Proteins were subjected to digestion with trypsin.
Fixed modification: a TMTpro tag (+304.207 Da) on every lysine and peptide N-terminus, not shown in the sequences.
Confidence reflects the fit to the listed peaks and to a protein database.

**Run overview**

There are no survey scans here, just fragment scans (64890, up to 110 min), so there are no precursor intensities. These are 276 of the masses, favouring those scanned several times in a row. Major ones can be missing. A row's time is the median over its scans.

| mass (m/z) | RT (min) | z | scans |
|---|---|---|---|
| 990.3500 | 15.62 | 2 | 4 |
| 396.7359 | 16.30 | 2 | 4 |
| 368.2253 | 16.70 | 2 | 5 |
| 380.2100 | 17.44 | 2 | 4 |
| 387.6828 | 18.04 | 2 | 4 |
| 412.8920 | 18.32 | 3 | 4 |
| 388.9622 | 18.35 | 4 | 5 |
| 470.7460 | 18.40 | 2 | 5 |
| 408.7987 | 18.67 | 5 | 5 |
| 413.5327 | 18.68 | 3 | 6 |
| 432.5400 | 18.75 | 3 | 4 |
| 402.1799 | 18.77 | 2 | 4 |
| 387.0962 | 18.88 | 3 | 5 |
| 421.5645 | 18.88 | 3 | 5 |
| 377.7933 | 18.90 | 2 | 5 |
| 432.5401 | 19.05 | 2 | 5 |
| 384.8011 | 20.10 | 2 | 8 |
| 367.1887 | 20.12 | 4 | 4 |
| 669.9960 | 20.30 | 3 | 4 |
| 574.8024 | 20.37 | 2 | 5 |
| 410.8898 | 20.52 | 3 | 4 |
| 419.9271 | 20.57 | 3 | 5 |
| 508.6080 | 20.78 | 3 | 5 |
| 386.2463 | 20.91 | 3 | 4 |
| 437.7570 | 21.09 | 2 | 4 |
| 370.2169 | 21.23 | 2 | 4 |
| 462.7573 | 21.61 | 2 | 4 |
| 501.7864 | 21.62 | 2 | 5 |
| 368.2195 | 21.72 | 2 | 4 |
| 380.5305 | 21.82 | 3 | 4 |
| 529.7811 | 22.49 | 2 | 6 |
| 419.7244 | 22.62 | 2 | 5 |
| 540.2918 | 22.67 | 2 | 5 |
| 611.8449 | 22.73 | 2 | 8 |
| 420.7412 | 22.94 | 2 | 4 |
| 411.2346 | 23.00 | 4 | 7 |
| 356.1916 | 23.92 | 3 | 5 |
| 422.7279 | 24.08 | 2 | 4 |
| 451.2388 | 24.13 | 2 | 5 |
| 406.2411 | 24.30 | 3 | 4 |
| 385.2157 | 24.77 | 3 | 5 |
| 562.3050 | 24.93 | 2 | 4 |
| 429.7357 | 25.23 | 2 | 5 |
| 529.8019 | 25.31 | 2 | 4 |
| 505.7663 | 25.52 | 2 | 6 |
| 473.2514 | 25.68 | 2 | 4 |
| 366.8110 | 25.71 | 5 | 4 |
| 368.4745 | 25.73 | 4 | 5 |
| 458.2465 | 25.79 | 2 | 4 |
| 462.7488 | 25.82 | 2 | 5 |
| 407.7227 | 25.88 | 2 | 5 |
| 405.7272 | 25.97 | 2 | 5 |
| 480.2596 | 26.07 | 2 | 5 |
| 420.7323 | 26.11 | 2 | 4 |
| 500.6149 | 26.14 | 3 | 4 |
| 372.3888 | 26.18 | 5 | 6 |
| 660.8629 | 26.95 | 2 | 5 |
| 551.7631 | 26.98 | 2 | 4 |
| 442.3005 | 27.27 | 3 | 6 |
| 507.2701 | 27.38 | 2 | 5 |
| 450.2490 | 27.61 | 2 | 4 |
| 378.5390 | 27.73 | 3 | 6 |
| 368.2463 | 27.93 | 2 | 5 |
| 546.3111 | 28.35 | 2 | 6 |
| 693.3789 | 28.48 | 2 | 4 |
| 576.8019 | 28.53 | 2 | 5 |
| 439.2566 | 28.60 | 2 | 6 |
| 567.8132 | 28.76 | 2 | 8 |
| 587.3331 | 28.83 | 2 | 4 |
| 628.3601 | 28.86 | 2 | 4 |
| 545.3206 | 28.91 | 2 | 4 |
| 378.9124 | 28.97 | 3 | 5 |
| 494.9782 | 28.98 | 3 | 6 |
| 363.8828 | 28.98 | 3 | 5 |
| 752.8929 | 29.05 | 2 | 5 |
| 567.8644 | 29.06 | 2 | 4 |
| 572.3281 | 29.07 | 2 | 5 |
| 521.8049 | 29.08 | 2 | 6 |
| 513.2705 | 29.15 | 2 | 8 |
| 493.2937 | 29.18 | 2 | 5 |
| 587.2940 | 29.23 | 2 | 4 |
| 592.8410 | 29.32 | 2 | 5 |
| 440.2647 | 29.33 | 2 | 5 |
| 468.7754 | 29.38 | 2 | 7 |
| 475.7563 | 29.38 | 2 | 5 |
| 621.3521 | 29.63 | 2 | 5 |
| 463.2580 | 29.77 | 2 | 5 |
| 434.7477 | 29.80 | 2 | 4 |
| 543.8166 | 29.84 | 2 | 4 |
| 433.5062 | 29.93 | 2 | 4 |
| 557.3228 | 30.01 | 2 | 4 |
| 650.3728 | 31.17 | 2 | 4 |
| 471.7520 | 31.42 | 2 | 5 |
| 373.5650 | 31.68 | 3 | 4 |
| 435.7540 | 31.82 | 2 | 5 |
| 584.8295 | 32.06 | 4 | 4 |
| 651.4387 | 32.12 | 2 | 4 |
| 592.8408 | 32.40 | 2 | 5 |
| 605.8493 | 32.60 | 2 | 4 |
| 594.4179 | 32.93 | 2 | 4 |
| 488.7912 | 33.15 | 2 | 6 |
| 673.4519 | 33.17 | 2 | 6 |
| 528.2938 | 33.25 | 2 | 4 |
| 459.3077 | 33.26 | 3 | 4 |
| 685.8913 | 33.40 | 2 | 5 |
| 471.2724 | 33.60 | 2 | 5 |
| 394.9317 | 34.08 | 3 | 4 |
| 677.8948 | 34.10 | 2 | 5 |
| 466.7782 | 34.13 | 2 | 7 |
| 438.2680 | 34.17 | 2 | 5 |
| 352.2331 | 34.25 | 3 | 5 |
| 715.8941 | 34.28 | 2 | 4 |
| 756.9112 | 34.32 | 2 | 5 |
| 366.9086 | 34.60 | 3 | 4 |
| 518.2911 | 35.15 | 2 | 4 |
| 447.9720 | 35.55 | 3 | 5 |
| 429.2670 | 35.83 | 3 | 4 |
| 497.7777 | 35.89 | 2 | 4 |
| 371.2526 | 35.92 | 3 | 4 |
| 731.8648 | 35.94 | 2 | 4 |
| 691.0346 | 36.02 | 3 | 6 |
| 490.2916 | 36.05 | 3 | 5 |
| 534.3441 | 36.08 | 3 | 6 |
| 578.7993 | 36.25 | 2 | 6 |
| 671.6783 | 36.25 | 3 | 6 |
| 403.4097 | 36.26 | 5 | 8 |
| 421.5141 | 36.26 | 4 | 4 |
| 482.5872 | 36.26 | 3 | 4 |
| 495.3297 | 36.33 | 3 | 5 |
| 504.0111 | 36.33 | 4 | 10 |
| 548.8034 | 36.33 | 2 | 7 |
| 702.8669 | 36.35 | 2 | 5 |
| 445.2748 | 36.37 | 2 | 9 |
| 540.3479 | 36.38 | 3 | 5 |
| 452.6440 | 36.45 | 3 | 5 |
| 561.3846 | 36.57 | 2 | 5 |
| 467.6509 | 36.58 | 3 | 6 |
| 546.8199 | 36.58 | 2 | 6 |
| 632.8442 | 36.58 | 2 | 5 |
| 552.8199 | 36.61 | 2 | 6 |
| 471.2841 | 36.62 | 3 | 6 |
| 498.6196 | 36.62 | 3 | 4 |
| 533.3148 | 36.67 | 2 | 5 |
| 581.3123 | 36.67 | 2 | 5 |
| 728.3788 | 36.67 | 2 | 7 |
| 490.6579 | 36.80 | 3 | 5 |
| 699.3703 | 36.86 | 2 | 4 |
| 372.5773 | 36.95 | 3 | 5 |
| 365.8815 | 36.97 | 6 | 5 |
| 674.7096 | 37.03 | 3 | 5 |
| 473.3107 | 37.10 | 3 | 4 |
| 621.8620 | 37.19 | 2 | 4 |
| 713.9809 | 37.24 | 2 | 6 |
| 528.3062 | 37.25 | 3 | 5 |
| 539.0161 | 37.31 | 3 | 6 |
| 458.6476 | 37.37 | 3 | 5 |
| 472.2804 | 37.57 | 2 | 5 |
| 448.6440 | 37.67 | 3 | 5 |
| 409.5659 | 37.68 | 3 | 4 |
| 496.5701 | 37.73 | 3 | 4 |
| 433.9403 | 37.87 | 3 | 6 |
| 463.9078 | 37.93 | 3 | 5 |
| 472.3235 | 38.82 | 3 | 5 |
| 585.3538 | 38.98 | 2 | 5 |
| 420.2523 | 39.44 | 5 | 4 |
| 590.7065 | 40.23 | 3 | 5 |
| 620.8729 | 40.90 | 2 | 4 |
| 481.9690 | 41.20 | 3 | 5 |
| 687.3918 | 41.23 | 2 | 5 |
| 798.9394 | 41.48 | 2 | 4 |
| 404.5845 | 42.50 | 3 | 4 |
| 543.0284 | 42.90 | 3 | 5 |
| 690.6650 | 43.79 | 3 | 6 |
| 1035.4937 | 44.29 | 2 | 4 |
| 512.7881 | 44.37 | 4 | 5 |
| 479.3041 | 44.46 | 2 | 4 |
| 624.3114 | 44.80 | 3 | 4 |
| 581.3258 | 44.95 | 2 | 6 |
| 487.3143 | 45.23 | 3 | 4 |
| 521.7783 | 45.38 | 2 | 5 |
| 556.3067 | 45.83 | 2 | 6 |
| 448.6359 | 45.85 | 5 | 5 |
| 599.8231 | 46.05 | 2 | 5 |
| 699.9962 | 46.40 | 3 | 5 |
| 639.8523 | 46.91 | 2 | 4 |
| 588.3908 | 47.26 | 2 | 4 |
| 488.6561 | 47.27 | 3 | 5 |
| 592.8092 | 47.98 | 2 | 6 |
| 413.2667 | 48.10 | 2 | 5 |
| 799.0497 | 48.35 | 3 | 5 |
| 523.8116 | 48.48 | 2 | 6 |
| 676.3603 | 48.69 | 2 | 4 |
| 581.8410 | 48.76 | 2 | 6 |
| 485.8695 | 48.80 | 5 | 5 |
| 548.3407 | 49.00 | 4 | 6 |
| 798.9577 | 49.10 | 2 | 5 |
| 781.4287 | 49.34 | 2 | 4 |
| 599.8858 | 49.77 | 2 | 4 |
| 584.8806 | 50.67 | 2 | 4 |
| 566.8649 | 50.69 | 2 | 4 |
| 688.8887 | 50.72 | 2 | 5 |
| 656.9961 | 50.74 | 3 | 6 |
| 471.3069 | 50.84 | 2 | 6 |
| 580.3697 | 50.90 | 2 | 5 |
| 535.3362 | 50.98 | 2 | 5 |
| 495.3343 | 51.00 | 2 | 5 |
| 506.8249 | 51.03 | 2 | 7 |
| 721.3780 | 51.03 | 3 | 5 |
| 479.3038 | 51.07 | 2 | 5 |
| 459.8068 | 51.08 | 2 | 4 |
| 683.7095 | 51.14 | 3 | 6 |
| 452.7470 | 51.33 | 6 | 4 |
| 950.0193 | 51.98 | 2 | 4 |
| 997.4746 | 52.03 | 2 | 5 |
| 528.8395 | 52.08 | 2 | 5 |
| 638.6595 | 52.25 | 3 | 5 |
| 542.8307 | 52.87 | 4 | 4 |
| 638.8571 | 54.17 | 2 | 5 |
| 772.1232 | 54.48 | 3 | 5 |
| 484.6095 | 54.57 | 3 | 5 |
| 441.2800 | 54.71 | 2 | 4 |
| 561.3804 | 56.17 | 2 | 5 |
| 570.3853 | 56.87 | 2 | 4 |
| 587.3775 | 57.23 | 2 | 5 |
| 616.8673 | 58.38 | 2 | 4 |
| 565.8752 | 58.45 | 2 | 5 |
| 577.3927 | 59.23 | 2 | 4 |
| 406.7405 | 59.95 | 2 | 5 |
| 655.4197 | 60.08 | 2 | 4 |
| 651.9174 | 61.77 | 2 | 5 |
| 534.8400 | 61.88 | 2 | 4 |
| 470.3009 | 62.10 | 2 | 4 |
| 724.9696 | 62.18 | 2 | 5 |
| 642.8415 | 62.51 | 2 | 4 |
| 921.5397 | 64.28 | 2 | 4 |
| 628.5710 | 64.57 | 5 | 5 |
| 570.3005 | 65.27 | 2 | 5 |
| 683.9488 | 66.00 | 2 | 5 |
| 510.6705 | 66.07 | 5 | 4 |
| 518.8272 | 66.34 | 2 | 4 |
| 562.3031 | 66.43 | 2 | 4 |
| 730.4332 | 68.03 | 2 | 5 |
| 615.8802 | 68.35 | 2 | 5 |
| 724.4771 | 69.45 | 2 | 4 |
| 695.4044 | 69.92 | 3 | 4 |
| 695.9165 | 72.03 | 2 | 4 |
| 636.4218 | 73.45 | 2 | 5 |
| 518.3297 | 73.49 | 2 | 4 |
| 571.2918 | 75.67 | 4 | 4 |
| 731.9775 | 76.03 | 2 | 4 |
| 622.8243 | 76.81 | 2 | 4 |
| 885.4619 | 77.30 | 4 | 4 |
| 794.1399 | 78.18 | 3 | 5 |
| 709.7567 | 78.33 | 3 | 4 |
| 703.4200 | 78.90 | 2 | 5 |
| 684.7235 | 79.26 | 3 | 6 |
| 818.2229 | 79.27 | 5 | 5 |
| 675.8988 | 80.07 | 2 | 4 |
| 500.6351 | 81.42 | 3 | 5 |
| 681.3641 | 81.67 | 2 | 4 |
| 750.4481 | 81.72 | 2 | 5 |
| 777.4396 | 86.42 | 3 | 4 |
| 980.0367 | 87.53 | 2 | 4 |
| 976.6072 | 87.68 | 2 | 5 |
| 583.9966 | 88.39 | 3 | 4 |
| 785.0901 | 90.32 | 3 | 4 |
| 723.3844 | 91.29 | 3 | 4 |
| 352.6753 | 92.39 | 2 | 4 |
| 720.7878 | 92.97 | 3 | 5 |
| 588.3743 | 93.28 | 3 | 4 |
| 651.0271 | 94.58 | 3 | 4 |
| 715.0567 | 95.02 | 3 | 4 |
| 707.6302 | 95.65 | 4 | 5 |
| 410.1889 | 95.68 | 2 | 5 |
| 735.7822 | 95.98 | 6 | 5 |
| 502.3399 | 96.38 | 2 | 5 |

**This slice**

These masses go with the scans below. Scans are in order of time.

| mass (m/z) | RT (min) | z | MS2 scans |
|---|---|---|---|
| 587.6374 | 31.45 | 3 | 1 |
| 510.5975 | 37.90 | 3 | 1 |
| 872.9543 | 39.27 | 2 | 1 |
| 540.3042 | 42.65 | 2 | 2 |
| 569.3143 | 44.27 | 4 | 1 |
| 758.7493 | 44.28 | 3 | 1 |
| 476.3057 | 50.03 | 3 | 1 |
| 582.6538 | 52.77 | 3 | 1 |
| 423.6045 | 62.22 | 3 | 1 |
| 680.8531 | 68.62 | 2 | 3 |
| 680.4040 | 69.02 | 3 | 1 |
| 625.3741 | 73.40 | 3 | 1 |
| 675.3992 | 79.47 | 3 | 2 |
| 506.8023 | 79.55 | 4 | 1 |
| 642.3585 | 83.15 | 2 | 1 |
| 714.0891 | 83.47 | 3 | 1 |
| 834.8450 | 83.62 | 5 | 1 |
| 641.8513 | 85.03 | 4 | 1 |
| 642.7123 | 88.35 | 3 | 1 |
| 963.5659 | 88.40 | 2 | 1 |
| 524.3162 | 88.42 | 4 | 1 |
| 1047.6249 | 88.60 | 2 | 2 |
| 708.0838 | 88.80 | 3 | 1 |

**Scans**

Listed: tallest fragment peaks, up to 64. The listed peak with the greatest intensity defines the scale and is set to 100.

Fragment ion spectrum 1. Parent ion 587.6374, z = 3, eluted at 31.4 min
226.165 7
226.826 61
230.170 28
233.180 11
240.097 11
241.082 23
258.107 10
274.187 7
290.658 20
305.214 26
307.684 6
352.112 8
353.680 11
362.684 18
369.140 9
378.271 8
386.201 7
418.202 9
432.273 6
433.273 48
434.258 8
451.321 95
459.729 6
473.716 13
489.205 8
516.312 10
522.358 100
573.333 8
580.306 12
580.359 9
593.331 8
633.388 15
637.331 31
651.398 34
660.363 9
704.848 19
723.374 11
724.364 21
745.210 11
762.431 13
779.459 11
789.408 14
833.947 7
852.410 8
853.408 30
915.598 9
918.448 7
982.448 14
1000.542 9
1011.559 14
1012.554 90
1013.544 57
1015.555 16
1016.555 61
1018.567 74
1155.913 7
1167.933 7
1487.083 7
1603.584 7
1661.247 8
Candidates, best first:
* QM(+15.99)GSEEQEAK: secure, 99%
Peaks accounted for:
226.165 → y1^2
305.214 → whole tag
433.273 → b1
451.321 → y1
516.312 → b2-CH4SO
522.358 → y2
573.333 → b3-CH4SO
580.306 → b2
633.388 → y3-H2O
637.331 → b3
651.398 → y3
660.363 → b4-CH4SO
724.364 → b4
762.431 → y4-NH3
779.459 → y4
789.408 → b5-CH4SO
853.408 → b5
918.448 → b6-CH4SO
982.448 → b6

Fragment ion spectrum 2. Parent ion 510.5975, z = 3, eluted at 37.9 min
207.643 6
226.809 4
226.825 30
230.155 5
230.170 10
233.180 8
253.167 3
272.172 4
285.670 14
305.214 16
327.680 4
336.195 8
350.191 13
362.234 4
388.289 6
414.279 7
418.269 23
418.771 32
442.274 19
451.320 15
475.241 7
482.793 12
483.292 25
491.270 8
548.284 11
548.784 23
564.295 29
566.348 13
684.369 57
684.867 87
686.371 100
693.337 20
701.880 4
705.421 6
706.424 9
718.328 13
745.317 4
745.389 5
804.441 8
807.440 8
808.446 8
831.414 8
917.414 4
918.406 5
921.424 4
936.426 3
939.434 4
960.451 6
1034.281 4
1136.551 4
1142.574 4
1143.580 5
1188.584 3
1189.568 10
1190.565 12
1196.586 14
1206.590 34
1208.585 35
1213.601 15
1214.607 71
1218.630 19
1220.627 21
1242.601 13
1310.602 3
Candidates, best first:
* HQEINEWNR: probable, 90%
Peaks accounted for:
285.670 → b2^2
305.214 → whole tag
350.191 → b3^2
414.279 → a1
442.274 → b1
475.241 → y3
718.328 → y5
831.414 → y6
960.451 → y7

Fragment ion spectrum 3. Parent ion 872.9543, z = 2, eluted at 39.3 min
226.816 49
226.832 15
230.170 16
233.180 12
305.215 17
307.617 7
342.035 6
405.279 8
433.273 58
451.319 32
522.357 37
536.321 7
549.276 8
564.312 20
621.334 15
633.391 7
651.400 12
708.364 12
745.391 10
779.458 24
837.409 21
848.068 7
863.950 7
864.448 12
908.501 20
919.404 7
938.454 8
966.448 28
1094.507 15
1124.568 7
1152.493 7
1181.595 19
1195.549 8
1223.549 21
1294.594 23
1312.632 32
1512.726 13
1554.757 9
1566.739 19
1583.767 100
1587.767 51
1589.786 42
Against scan 1, the neutral mass is about 16.00 Da lighter. The peaks in common include that scan's b1, y1, y2, y3 and y4. Shifted by that mass: that scan's b2 to 564.312, b3 to 621.334, b4 to 708.364, b5 to 837.409, b6 to 966.448.
Candidates, best first:
* QMGSEEQEAK: secure, 99%
Peaks accounted for:
305.215 → whole tag
405.279 → a1
433.273 → b1
451.319 → y1
522.357 → y2
536.321 → a2
564.312 → b2
621.334 → b3
633.391 → y3-H2O
651.400 → y3
708.364 → b4
779.458 → y4
837.409 → b5
863.950 → precursor-H2O^2
864.448 → precursor-NH3^2
908.501 → y5
938.454 → a6
966.448 → b6
1094.507 → b7
1124.568 → y7
1181.595 → y8
1195.549 → a8
1223.549 → b8
1294.594 → b9
1312.632 → y9

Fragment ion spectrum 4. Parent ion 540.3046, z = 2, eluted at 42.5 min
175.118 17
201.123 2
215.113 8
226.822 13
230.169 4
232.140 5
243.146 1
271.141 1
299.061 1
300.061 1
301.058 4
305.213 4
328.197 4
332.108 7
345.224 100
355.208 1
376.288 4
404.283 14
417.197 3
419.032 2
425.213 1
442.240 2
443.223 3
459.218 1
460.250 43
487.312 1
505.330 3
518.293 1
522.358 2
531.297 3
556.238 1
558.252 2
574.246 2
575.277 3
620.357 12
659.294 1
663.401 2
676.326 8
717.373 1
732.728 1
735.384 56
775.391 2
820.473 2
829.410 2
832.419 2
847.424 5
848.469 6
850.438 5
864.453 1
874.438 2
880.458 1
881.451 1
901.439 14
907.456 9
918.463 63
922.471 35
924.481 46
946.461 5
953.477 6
Candidates, best first:
* VTDDIGR: secure, 99%
Peaks accounted for:
175.118 → y1
215.113 → y2-NH3
232.140 → y2
305.213 → whole tag
328.197 → y3-NH3
332.108 → TDD internal
345.224 → y3
376.288 → a1
404.283 → b1
442.240 → y4-H2O
443.223 → y4-NH3
460.250 → y4
505.330 → b2
531.297 → precursor-H2O^2
558.252 → y5-NH3
575.277 → y5
620.357 → b3
659.294 → y6-NH3
676.326 → y6
717.373 → b4-H2O
735.384 → b4
820.473 → a5
848.469 → b5

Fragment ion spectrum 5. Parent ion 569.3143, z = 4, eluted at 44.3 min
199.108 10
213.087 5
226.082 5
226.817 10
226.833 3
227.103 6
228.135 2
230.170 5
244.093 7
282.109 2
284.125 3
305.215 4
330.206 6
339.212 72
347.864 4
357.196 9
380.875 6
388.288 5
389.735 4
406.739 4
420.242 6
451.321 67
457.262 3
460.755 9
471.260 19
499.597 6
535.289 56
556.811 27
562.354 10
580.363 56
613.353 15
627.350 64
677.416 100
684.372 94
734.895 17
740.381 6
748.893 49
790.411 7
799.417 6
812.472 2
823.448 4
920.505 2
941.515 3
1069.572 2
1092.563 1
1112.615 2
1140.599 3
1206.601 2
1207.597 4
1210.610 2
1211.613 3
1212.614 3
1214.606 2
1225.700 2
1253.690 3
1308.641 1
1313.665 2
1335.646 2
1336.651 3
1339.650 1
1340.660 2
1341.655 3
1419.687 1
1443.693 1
Candidates, best first:
* DRHVEQALNETPEK: secure, 99%
Peaks accounted for:
199.108 → TP internal
226.082 → NE-H2O internal
227.103 → PE internal
228.135 → LN internal
244.093 → NE internal
305.215 → whole tag
330.206 → y3-H2O^2
339.212 → y3^2
357.196 → b6^3
380.875 → b7^3
389.735 → y4^2
406.739 → b4^2
420.242 → b1
451.321 → y1
471.260 → b5^2
499.597 → b10^3
535.289 → b6^2
562.354 → y2-H2O
580.363 → y2
627.350 → b8^2
677.416 → y3
684.372 → b9^2
740.381 → b10-NH3^2
748.893 → b10^2
790.411 → b11-H2O^2
799.417 → b11^2
812.472 → b4
941.515 → b5
1069.572 → b6
1112.615 → a7
1140.599 → b7
1225.700 → a8
1253.690 → b8

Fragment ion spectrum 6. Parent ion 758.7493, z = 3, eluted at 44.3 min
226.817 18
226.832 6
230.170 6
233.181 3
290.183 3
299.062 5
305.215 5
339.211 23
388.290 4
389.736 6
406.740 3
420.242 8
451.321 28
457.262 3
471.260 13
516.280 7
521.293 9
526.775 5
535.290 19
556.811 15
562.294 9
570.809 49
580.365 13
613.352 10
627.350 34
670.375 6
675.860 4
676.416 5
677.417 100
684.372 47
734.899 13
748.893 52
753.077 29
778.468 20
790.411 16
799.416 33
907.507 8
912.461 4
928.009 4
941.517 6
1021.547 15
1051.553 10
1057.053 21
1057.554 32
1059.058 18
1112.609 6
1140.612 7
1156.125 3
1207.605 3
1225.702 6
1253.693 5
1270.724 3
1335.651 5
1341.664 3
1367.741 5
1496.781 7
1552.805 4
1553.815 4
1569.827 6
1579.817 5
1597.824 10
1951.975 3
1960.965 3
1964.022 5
Same neutral mass as scan 5, at another charge and at about the same time. Shared peaks include that scan's b9^2, b10^2, b11^2, y1, y2, y3, y3^2 and y4^2.
Candidates, best first:
* DRHVEQALNETPEK: secure, 99%
Peaks accounted for:
305.215 → whole tag
339.211 → y3^2
389.736 → y4^2
406.740 → b4^2
420.242 → b1
451.321 → y1
471.260 → b5^2
526.775 → b6-NH3^2
535.290 → b6^2
562.294 → b7-NH3^2
570.809 → b7^2
580.365 → y2
627.350 → b8^2
675.860 → b9-NH3^2
677.417 → y3
684.372 → b9^2
748.893 → b10^2
753.077 → precursor-NH3^3
778.468 → y4
790.411 → b11-H2O^2
799.416 → b11^2
907.507 → y5
912.461 → b13^2
928.009 → y13^2
941.517 → b5
1021.547 → y6
1051.553 → b6-H2O
1112.609 → a7
1140.612 → b7
1225.702 → a8
1253.693 → b8
1367.741 → b9
1496.781 → b10
1569.827 → a11
1579.817 → b11-H2O
1597.824 → b11

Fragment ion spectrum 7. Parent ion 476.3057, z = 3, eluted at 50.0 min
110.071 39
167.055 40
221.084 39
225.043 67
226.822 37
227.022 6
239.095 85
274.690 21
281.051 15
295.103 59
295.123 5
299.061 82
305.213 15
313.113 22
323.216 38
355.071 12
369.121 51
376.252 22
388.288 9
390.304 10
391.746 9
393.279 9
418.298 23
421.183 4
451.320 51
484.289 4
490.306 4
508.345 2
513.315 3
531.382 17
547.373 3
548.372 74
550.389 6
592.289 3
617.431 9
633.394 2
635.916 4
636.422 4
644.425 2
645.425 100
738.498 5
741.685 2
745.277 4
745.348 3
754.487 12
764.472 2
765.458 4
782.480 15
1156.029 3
Candidates, best first:
* ILNHPPK: secure, 99%
Peaks accounted for:
110.071 → immonium H
274.690 → y2^2
305.213 → whole tag
323.216 → y3^2
390.304 → a1
391.746 → b4^2
418.298 → b1
451.320 → y1
531.382 → b2
548.372 → y2
617.431 → a3
645.425 → b3
754.487 → a4
764.472 → b4-H2O
765.458 → b4-NH3
782.480 → b4

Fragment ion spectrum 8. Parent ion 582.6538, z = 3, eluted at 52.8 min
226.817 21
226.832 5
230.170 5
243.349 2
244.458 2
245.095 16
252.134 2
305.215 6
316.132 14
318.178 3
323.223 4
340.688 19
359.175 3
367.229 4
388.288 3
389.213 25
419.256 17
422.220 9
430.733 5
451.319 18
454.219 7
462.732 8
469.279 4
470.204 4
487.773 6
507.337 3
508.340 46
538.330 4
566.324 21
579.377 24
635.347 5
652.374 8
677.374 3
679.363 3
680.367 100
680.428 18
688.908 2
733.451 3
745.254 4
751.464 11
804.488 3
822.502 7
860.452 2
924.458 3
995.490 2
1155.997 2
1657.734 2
Candidates, best first:
* NFNPM(+15.99)AATAGK: secure, 99%
Peaks accounted for:
245.095 → PM(+15.99) internal
305.215 → whole tag
316.132 → PM(+15.99)A internal
367.229 → y5-H2O^2
419.256 → b1
451.319 → y1
508.340 → y2
538.330 → a2
566.324 → b2
579.377 → y3
652.374 → a3
680.367 → b3
680.428 → y4
733.451 → y5-H2O
751.464 → y5
804.488 → y6-H2O
822.502 → y6
860.452 → b5-CH4SO
924.458 → b5
995.490 → b6

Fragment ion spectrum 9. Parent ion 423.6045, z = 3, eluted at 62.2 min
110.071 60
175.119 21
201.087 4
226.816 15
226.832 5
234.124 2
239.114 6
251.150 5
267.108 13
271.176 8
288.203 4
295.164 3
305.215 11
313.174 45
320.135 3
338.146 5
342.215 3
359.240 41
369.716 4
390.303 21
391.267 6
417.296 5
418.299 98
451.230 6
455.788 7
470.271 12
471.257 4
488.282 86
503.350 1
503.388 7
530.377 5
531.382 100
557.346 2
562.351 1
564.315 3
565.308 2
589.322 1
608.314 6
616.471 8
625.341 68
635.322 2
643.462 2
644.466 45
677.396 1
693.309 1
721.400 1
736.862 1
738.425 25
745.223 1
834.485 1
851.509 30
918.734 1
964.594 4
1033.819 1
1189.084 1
Candidates, best first:
* ILLHEALR: probable, 95%
Peaks accounted for:
110.071 → immonium H
175.119 → y1
201.087 → EA internal
239.114 → HE-CO internal
251.150 → LH internal
267.108 → HE internal
271.176 → y2-NH3
288.203 → y2
305.215 → whole tag
313.174 → y5^2
320.135 → HEA-H2O internal
338.146 → HEA internal
342.215 → y3-NH3
359.240 → y3
369.716 → y6^2
390.303 → a1
391.267 → b4^2
418.299 → b1
451.230 → LHEA internal
455.788 → b5^2
470.271 → y4-H2O
471.257 → y4-NH3
488.282 → y4
503.388 → a2
531.382 → b2
608.314 → y5-NH3
616.471 → a3
625.341 → y5
644.466 → b3
721.400 → y6-NH3
738.425 → y6
834.485 → y7-NH3
851.509 → y7

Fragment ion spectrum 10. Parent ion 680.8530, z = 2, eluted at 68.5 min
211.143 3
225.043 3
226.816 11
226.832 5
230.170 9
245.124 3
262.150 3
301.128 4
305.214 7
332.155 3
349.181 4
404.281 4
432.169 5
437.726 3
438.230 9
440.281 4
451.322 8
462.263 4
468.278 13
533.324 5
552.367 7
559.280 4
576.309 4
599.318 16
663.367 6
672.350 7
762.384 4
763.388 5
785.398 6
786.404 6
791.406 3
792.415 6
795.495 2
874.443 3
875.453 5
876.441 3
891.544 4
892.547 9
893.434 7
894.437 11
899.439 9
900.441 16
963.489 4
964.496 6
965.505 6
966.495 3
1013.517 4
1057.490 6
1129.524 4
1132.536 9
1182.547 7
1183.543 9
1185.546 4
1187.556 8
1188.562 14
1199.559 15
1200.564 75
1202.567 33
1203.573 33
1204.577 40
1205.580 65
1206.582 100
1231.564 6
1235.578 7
Candidates, best first:
* YMWNLSSR: probable, 90%
Peaks accounted for:
245.124 → y2-NH3
262.150 → y2
305.214 → whole tag
332.155 → y3-NH3
349.181 → y3
440.281 → a1
462.263 → y4
468.278 → b1
559.280 → y5-NH3
576.309 → y5
599.318 → b2
672.350 → precursor-NH3^2
762.384 → y6
785.398 → b3
786.404 → b3 13C
893.434 → y7
899.439 → b4

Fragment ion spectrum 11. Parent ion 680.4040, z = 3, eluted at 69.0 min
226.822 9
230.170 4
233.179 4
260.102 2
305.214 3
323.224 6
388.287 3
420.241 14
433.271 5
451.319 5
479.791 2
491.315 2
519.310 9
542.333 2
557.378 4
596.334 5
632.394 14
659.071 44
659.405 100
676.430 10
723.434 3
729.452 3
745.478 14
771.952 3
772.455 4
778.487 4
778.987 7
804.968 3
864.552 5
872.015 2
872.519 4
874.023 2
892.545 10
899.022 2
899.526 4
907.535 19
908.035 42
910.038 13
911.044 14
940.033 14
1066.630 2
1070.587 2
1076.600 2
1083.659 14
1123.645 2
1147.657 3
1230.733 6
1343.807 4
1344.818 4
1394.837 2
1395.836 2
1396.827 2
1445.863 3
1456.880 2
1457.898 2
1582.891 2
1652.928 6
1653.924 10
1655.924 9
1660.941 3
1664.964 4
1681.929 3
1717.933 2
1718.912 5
Candidates, best first:
* DVILFPAM(+15.99)RPQK: secure, 99%
Peaks accounted for:
305.214 → whole tag
420.241 → b1
451.319 → y1
491.315 → a2
519.310 → b2
632.394 → b3
659.071 → precursor-CH4SO^3
659.405 → y3-NH3
676.430 → y3
745.478 → b4
864.552 → a5
892.545 → b5
1083.659 → y7-CH4SO
1147.657 → y7
1230.733 → y8-CH4SO
1343.807 → y9-CH4SO
1344.818 → y9-CH4SO 13C
1396.827 → b10-CH4SO

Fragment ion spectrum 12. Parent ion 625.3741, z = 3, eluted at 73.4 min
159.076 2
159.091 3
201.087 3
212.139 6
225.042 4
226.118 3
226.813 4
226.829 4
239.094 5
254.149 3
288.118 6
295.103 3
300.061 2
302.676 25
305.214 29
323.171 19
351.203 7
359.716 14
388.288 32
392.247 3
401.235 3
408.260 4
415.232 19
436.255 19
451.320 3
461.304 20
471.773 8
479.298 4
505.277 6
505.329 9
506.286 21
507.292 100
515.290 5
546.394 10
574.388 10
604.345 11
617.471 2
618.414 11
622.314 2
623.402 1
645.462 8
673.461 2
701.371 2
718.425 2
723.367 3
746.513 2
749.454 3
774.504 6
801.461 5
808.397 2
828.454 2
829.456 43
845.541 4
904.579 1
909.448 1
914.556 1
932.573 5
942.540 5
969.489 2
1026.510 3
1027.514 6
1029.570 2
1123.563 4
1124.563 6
Candidates, best first: no peptide assigned

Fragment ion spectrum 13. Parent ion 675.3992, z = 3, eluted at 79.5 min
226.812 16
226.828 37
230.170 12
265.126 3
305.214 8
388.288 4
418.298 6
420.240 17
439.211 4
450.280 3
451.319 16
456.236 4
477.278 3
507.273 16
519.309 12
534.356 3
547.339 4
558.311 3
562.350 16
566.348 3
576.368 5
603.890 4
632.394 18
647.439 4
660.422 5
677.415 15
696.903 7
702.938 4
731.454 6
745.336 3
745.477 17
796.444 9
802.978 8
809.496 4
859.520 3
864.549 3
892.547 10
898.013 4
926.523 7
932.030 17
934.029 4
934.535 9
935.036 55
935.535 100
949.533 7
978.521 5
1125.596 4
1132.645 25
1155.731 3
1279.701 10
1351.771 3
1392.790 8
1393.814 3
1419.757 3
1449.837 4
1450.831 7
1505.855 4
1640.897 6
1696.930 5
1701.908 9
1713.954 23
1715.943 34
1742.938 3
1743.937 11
Against scan 11, the neutral mass is about 15.01 Da lighter. Shared peaks include that scan's b1, b2, b3, b4, b5 and y1. Shifted by that mass: that scan's y7 to 1132.645.
Candidates, best first:
* DVILFPAMRPQ(+0.98)K: probable, 95%
Peaks accounted for:
305.214 → whole tag
420.240 → b1
451.319 → y1
456.236 → PAMR internal
519.309 → b2
558.311 → y7-NH3^2
562.350 → y2-H2O
632.394 → b3
677.415 → y3
696.903 → y9^2
745.477 → b4
802.978 → y11^2
864.549 → a5
892.547 → b5
1132.645 → y7
1392.790 → y9

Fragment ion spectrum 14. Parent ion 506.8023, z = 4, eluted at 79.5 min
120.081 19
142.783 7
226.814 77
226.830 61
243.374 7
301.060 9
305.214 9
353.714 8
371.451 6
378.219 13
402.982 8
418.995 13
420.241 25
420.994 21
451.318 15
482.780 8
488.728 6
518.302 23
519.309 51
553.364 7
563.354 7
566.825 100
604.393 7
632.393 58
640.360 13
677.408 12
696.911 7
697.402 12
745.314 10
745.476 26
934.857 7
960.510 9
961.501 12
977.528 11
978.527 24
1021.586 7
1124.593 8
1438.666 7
The same neutral mass as scan 13, at another charge and at about the same time. Recurring here: that scan's b1, b2, b3, b4, y1 and y3.
Candidates, best first:
* DVILFPAMRPQ(+0.98)K: probable, 95%
Peaks accounted for:
120.081 → immonium F
305.214 → whole tag
378.219 → y7^3
420.241 → b1
451.318 → y1
482.780 → y5^2
518.302 → y6^2
519.309 → b2
566.825 → y7^2
604.393 → a3
632.393 → b3
640.360 → y8^2
677.408 → y3
745.476 → b4

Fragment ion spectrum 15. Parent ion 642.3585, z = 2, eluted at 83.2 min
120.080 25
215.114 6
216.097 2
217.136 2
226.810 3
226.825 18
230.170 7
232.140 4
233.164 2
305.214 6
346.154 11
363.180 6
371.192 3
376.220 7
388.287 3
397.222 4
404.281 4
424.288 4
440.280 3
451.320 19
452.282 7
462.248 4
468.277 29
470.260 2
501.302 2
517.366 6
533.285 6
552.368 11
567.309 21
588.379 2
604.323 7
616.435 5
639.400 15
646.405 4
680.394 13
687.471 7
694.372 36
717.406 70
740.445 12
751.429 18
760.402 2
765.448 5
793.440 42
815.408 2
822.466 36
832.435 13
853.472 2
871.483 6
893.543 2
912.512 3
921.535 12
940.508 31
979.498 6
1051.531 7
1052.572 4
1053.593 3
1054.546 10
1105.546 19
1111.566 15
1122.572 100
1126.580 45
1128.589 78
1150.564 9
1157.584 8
Candidates, best first:
* FDLAAVMGR: secure, 99%
Peaks accounted for:
120.080 → immonium F
215.114 → y2-NH3
232.140 → y2
305.214 → whole tag
346.154 → y3-NH3
363.180 → y3
371.192 → DLAA internal
424.288 → a1
452.282 → b1
462.248 → y4
533.285 → y5
567.309 → b2
604.323 → y6
680.394 → b3
717.406 → y7
751.429 → b4
815.408 → y8-NH3
822.466 → b5
832.435 → y8
893.543 → a6
921.535 → b6
1052.572 → b7
Probable second peptide in the scan: YPEVFIMTSTK, 3+, precursor 642.03. Ions: y1 451.320, y2 552.368, y3 639.400, b3 694.372, y4 740.445, b4 793.440, y5 871.483, b5 940.508, b6 1053.593

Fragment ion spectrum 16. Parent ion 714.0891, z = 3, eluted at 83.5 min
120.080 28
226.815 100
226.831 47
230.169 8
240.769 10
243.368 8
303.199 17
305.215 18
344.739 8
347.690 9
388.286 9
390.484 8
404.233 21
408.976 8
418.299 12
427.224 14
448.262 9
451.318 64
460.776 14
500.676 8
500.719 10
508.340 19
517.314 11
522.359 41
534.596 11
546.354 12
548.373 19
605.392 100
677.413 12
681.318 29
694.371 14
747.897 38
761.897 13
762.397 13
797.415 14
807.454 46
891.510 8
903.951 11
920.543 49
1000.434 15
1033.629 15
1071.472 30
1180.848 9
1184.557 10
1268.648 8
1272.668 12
Candidates, best first:
* M(+15.99)ELLLLSNSTLPGK: secure, 99%
Peaks accounted for:
303.199 → y3^2
305.215 → whole tag
451.318 → y1
508.340 → y2
605.392 → y3
694.371 → b3
807.454 → b4
920.543 → b5
1033.629 → b6

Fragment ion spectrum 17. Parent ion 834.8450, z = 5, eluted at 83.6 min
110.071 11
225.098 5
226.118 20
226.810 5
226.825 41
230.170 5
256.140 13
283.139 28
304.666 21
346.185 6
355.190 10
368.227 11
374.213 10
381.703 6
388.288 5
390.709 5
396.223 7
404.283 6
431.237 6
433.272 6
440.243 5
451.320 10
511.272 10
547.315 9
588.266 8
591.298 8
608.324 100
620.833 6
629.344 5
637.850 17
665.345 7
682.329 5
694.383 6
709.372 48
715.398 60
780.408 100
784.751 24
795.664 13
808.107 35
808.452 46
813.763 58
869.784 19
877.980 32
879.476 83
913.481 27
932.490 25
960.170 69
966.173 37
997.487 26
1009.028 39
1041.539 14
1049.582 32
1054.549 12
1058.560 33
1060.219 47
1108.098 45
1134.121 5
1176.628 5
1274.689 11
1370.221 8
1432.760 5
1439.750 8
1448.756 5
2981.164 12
Candidates, best first:
* QNFSTDKPLDFDVVHSWLGTPQGIVATPHAQR: secure, 99%
Peaks accounted for:
110.071 → immonium H
225.098 → HS internal
226.118 → PQ internal
256.140 → y4^2
283.139 → PQG internal
304.666 → y5^2
346.185 → y6-H2O^2
355.190 → y6^2
374.213 → y3
381.703 → y7-H2O^2
390.709 → y7^2
396.223 → PQGI internal
431.237 → y8-H2O^2
433.272 → b1
440.243 → y8^2
511.272 → y4
547.315 → b2
588.266 → PLDFD internal
591.298 → y5-NH3
608.324 → y5
637.850 → y12^2
694.383 → b3
709.372 → y6
715.398 → b7^2
780.408 → y7
784.751 → b15^3
813.763 → b16^3
877.980 → b10^2
879.476 → y8
913.481 → b18^3
932.490 → b19^3
966.173 → b20^3
997.487 → b6
1009.028 → b12^2
1049.582 → y10
1058.560 → b13^2
1060.219 → b23^3
1108.098 → b14^2
1176.628 → b15^2
1274.689 → y12
1432.760 → y14
1439.750 → b20-H2O^2
1448.756 → b20^2

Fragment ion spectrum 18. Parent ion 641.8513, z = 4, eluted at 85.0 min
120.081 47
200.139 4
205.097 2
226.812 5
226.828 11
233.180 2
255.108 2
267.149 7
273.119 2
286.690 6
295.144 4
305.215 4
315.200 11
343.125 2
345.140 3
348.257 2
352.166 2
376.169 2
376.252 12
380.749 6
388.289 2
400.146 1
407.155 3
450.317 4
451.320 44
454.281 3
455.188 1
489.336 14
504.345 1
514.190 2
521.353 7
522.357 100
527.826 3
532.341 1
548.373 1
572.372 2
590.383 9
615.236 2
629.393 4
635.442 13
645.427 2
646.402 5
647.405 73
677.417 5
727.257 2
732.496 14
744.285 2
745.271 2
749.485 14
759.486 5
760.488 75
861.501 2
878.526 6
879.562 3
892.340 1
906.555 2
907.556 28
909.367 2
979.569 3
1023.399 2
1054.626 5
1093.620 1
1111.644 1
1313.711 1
Candidates, best first:
* AITGIFFGSDTGNTENIAK: secure, 99%
Peaks accounted for:
120.081 → immonium F
205.097 → FG internal
255.108 → TGN-H2O internal
267.149 → FF-CO internal
273.119 → TGN internal
295.144 → FF internal
305.215 → whole tag
345.140 → NTE internal
348.257 → a1
352.166 → FFG internal
376.252 → b1
407.155 → FGSD internal
451.320 → y1
489.336 → b2
504.345 → y2-H2O
522.357 → y2
572.372 → b3-H2O
590.383 → b3
629.393 → b4-H2O
635.442 → y3
647.405 → b4
732.496 → a5
749.485 → y4
760.488 → b5
861.501 → y5-NH3
878.526 → y5
879.562 → a6
907.556 → b6
979.569 → y6
1054.626 → b7
1093.620 → y7
1111.644 → b8
1313.711 → b10

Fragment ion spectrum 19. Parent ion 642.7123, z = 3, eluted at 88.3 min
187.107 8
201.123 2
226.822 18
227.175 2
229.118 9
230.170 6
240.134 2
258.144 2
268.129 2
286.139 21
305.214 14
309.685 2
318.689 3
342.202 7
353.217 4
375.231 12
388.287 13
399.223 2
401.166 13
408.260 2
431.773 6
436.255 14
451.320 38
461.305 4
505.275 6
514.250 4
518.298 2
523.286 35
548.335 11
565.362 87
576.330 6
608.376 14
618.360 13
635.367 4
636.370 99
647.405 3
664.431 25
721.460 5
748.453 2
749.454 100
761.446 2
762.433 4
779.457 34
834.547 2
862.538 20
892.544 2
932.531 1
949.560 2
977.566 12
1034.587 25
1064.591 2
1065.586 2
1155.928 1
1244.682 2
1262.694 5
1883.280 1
Candidates, best first:
* MSILLDGLDVNK: secure, 99%
Peaks accounted for:
201.123 → SI internal
227.175 → IL internal
229.118 → LD internal
286.139 → LDG internal
305.214 → whole tag
342.202 → LLD internal
399.223 → LLDG internal
401.166 → DGLD internal
408.260 → a1
436.255 → b1
451.320 → y1
505.275 → b2-H2O
523.286 → b2
548.335 → y2-NH3
565.362 → y2
608.376 → a3
618.360 → b3-H2O
636.370 → b3
647.405 → y3-NH3
664.431 → y3
721.460 → a4
749.454 → b4
761.446 → y4-H2O
762.433 → y4-NH3
779.457 → y4
834.547 → a5
862.538 → b5
892.544 → y5
932.531 → y6-NH3
949.560 → y6
977.566 → b6
1034.587 → b7
1064.591 → y7
1065.586 → y7 13C
1244.682 → b9-H2O
1262.694 → b9

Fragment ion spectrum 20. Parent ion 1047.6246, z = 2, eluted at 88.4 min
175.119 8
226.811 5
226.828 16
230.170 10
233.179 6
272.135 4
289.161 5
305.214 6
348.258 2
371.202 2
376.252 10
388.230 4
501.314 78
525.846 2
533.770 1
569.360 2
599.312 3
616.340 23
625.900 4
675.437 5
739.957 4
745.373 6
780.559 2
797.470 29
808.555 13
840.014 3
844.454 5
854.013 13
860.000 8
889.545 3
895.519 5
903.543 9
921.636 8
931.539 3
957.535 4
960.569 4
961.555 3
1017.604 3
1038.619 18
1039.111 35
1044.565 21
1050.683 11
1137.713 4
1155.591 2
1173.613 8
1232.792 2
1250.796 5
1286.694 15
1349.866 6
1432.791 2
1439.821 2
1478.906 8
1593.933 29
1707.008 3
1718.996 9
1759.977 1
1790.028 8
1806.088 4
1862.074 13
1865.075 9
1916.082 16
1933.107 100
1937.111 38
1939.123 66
Candidates, best first:
* AKLESLVEDLVNR: secure, 99%
Peaks accounted for:
175.119 → y1
272.135 → y2-NH3
289.161 → y2
305.214 → whole tag
348.258 → a1
371.202 → y3-NH3
376.252 → b1
388.230 → y3
501.314 → y4
599.312 → y5-NH3
616.340 → y5
625.900 → b6^2
675.437 → b7^2
739.957 → b8^2
780.559 → a2
797.470 → b9^2
808.555 → b2
844.454 → y7
854.013 → b10^2
860.000 → y12^2
903.543 → b11^2
921.636 → b3
957.535 → y8
960.569 → b12^2
1038.619 → precursor-H2O^2
1039.111 → precursor-NH3^2
1044.565 → y9
1050.683 → b4
1137.713 → b5
1155.591 → y10-H2O
1173.613 → y10
1232.792 → b6-H2O
1250.796 → b6
1286.694 → y11
1349.866 → b7
1478.906 → b8
1593.933 → b9
1707.008 → b10
1718.996 → y12
1806.088 → b11

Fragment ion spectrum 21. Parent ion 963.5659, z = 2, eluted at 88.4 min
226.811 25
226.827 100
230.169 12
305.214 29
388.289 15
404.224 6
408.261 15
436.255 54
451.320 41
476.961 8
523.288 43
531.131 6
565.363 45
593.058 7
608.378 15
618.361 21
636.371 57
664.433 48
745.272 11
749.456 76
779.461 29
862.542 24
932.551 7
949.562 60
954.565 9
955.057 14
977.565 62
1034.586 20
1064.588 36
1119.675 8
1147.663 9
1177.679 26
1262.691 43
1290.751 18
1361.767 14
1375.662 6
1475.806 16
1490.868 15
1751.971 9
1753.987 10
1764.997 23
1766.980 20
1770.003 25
The same neutral mass as scan 19, at another charge and at about the same time. The peaks in common include that scan's b7, b9, y1, y2, y3, y4, y6 and y7.
Candidates, best first:
* MSILLDGLDVNK: secure, 99%
Peaks accounted for:
305.214 → whole tag
408.261 → a1
436.255 → b1
451.320 → y1
523.288 → b2
565.363 → y2
608.378 → a3
618.361 → b3-H2O
636.371 → b3
664.433 → y3
749.456 → b4
779.461 → y4
862.542 → b5
949.562 → y6
954.565 → precursor-H2O^2
955.057 → precursor-NH3^2
977.565 → b6
1034.586 → b7
1064.588 → y7
1119.675 → a8
1147.663 → b8
1177.679 → y8
1262.691 → b9
1290.751 → y9
1361.767 → b10
1475.806 → b11
1490.868 → y11

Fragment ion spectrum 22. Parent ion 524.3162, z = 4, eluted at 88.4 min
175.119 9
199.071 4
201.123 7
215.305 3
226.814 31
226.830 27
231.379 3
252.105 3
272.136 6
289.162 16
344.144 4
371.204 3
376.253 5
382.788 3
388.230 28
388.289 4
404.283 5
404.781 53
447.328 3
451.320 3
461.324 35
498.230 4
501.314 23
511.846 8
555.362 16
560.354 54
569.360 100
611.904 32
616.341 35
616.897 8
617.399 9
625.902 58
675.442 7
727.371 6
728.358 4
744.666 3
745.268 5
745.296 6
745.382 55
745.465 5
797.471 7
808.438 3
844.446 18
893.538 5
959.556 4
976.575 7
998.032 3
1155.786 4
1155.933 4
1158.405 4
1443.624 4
Same neutral mass as scan 20, at another charge and at about the same time. The peaks in common include scan 20's b7^2, b9^2, y1, y2, y3, y4, y5 and y7.
Candidates, best first:
* AKLESLVEDLVNR: secure, 99%
Peaks accounted for:
175.119 → y1
201.123 → SL internal
272.136 → y2-NH3
289.162 → y2
344.144 → VED internal
371.204 → y3-NH3
376.253 → b1
388.230 → y3
404.781 → b2^2
461.324 → b3^2
501.314 → y4
560.354 → b5-H2O^2
569.360 → b5^2
616.341 → y5
616.897 → b6-H2O^2
617.399 → b6-H2O^2 13C
625.902 → b6^2
675.442 → b7^2
727.371 → y6-H2O
728.358 → y6-NH3
745.382 → y6
797.471 → b9^2
844.446 → y7

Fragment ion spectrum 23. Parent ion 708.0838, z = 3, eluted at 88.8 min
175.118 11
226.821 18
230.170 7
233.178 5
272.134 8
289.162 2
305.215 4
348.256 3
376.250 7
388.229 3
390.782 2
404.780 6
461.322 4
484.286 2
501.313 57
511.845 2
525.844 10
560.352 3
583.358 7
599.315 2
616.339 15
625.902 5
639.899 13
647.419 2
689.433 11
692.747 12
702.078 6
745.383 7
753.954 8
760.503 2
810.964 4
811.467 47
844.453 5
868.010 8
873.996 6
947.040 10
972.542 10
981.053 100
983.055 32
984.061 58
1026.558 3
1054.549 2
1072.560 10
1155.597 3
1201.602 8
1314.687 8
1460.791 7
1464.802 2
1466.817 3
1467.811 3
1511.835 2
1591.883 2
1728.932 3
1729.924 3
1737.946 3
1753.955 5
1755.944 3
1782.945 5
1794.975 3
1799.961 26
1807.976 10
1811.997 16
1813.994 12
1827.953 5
Relative to scan 22, the neutral mass is about 27.99 Da heavier. The peaks in common include scan 22's b3^2, y1, y2, y3, y4, y5, y6 and y7. Shifted by that mass, divided by the ion's charge: that scan's b5^2 to 583.358, b6^2 to 639.899, b7^2 to 689.433, b9^2 to 811.467.
Candidates, best first:
* AKLES(+27.99)LVEDLVNR: probable, 90%
Peaks accounted for:
175.118 → y1
272.134 → y2-NH3
289.162 → y2
305.215 → whole tag
348.256 → a1
376.250 → b1
388.229 → y3
404.780 → b2^2
461.322 → b3^2
484.286 → y4-NH3
501.313 → y4
525.844 → b4^2
583.358 → b5^2
599.315 → y5-NH3
616.339 → y5
639.899 → b6^2
689.433 → b7^2
702.078 → precursor-H2O^3
745.383 → y6
753.954 → b8^2
811.467 → b9^2
844.453 → y7
868.010 → b10^2
873.996 → y12^2
1054.549 → y9-H2O
1072.560 → y9
1201.602 → y10
1314.687 → y11

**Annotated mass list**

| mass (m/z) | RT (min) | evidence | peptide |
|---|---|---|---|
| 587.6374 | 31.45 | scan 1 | QM(+15.99)GSEEQEAK |
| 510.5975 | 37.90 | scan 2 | HQEINEWNR |
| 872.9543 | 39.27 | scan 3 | QMGSEEQEAK |
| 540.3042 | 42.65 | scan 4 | VTDDIGR |
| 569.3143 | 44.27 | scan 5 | DRHVEQALNETPEK |
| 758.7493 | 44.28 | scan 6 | DRHVEQALNETPEK |
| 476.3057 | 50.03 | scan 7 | ILNHPPK |
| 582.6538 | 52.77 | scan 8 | NFNPM(+15.99)AATAGK |
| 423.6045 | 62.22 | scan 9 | ILLHEALR |
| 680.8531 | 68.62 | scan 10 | YMWNLSSR |
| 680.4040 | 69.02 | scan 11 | DVILFPAM(+15.99)RPQK |
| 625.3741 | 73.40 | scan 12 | not assigned |
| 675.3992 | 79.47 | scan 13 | DVILFPAMRPQ(+0.98)K |
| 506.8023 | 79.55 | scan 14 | DVILFPAMRPQ(+0.98)K |
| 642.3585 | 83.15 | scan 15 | FDLAAVMGR |
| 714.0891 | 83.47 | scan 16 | M(+15.99)ELLLLSNSTLPGK |
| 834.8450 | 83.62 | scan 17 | QNFSTDKPLDFDVVHSWLGTPQGIVATPHAQR |
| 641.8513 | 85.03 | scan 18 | AITGIFFGSDTGNTENIAK |
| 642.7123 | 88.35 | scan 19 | MSILLDGLDVNK |
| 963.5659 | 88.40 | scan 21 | MSILLDGLDVNK |
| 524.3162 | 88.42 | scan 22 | AKLESLVEDLVNR |
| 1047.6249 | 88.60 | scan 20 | AKLESLVEDLVNR |
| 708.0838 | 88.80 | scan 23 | AKLES(+27.99)LVEDLVNR |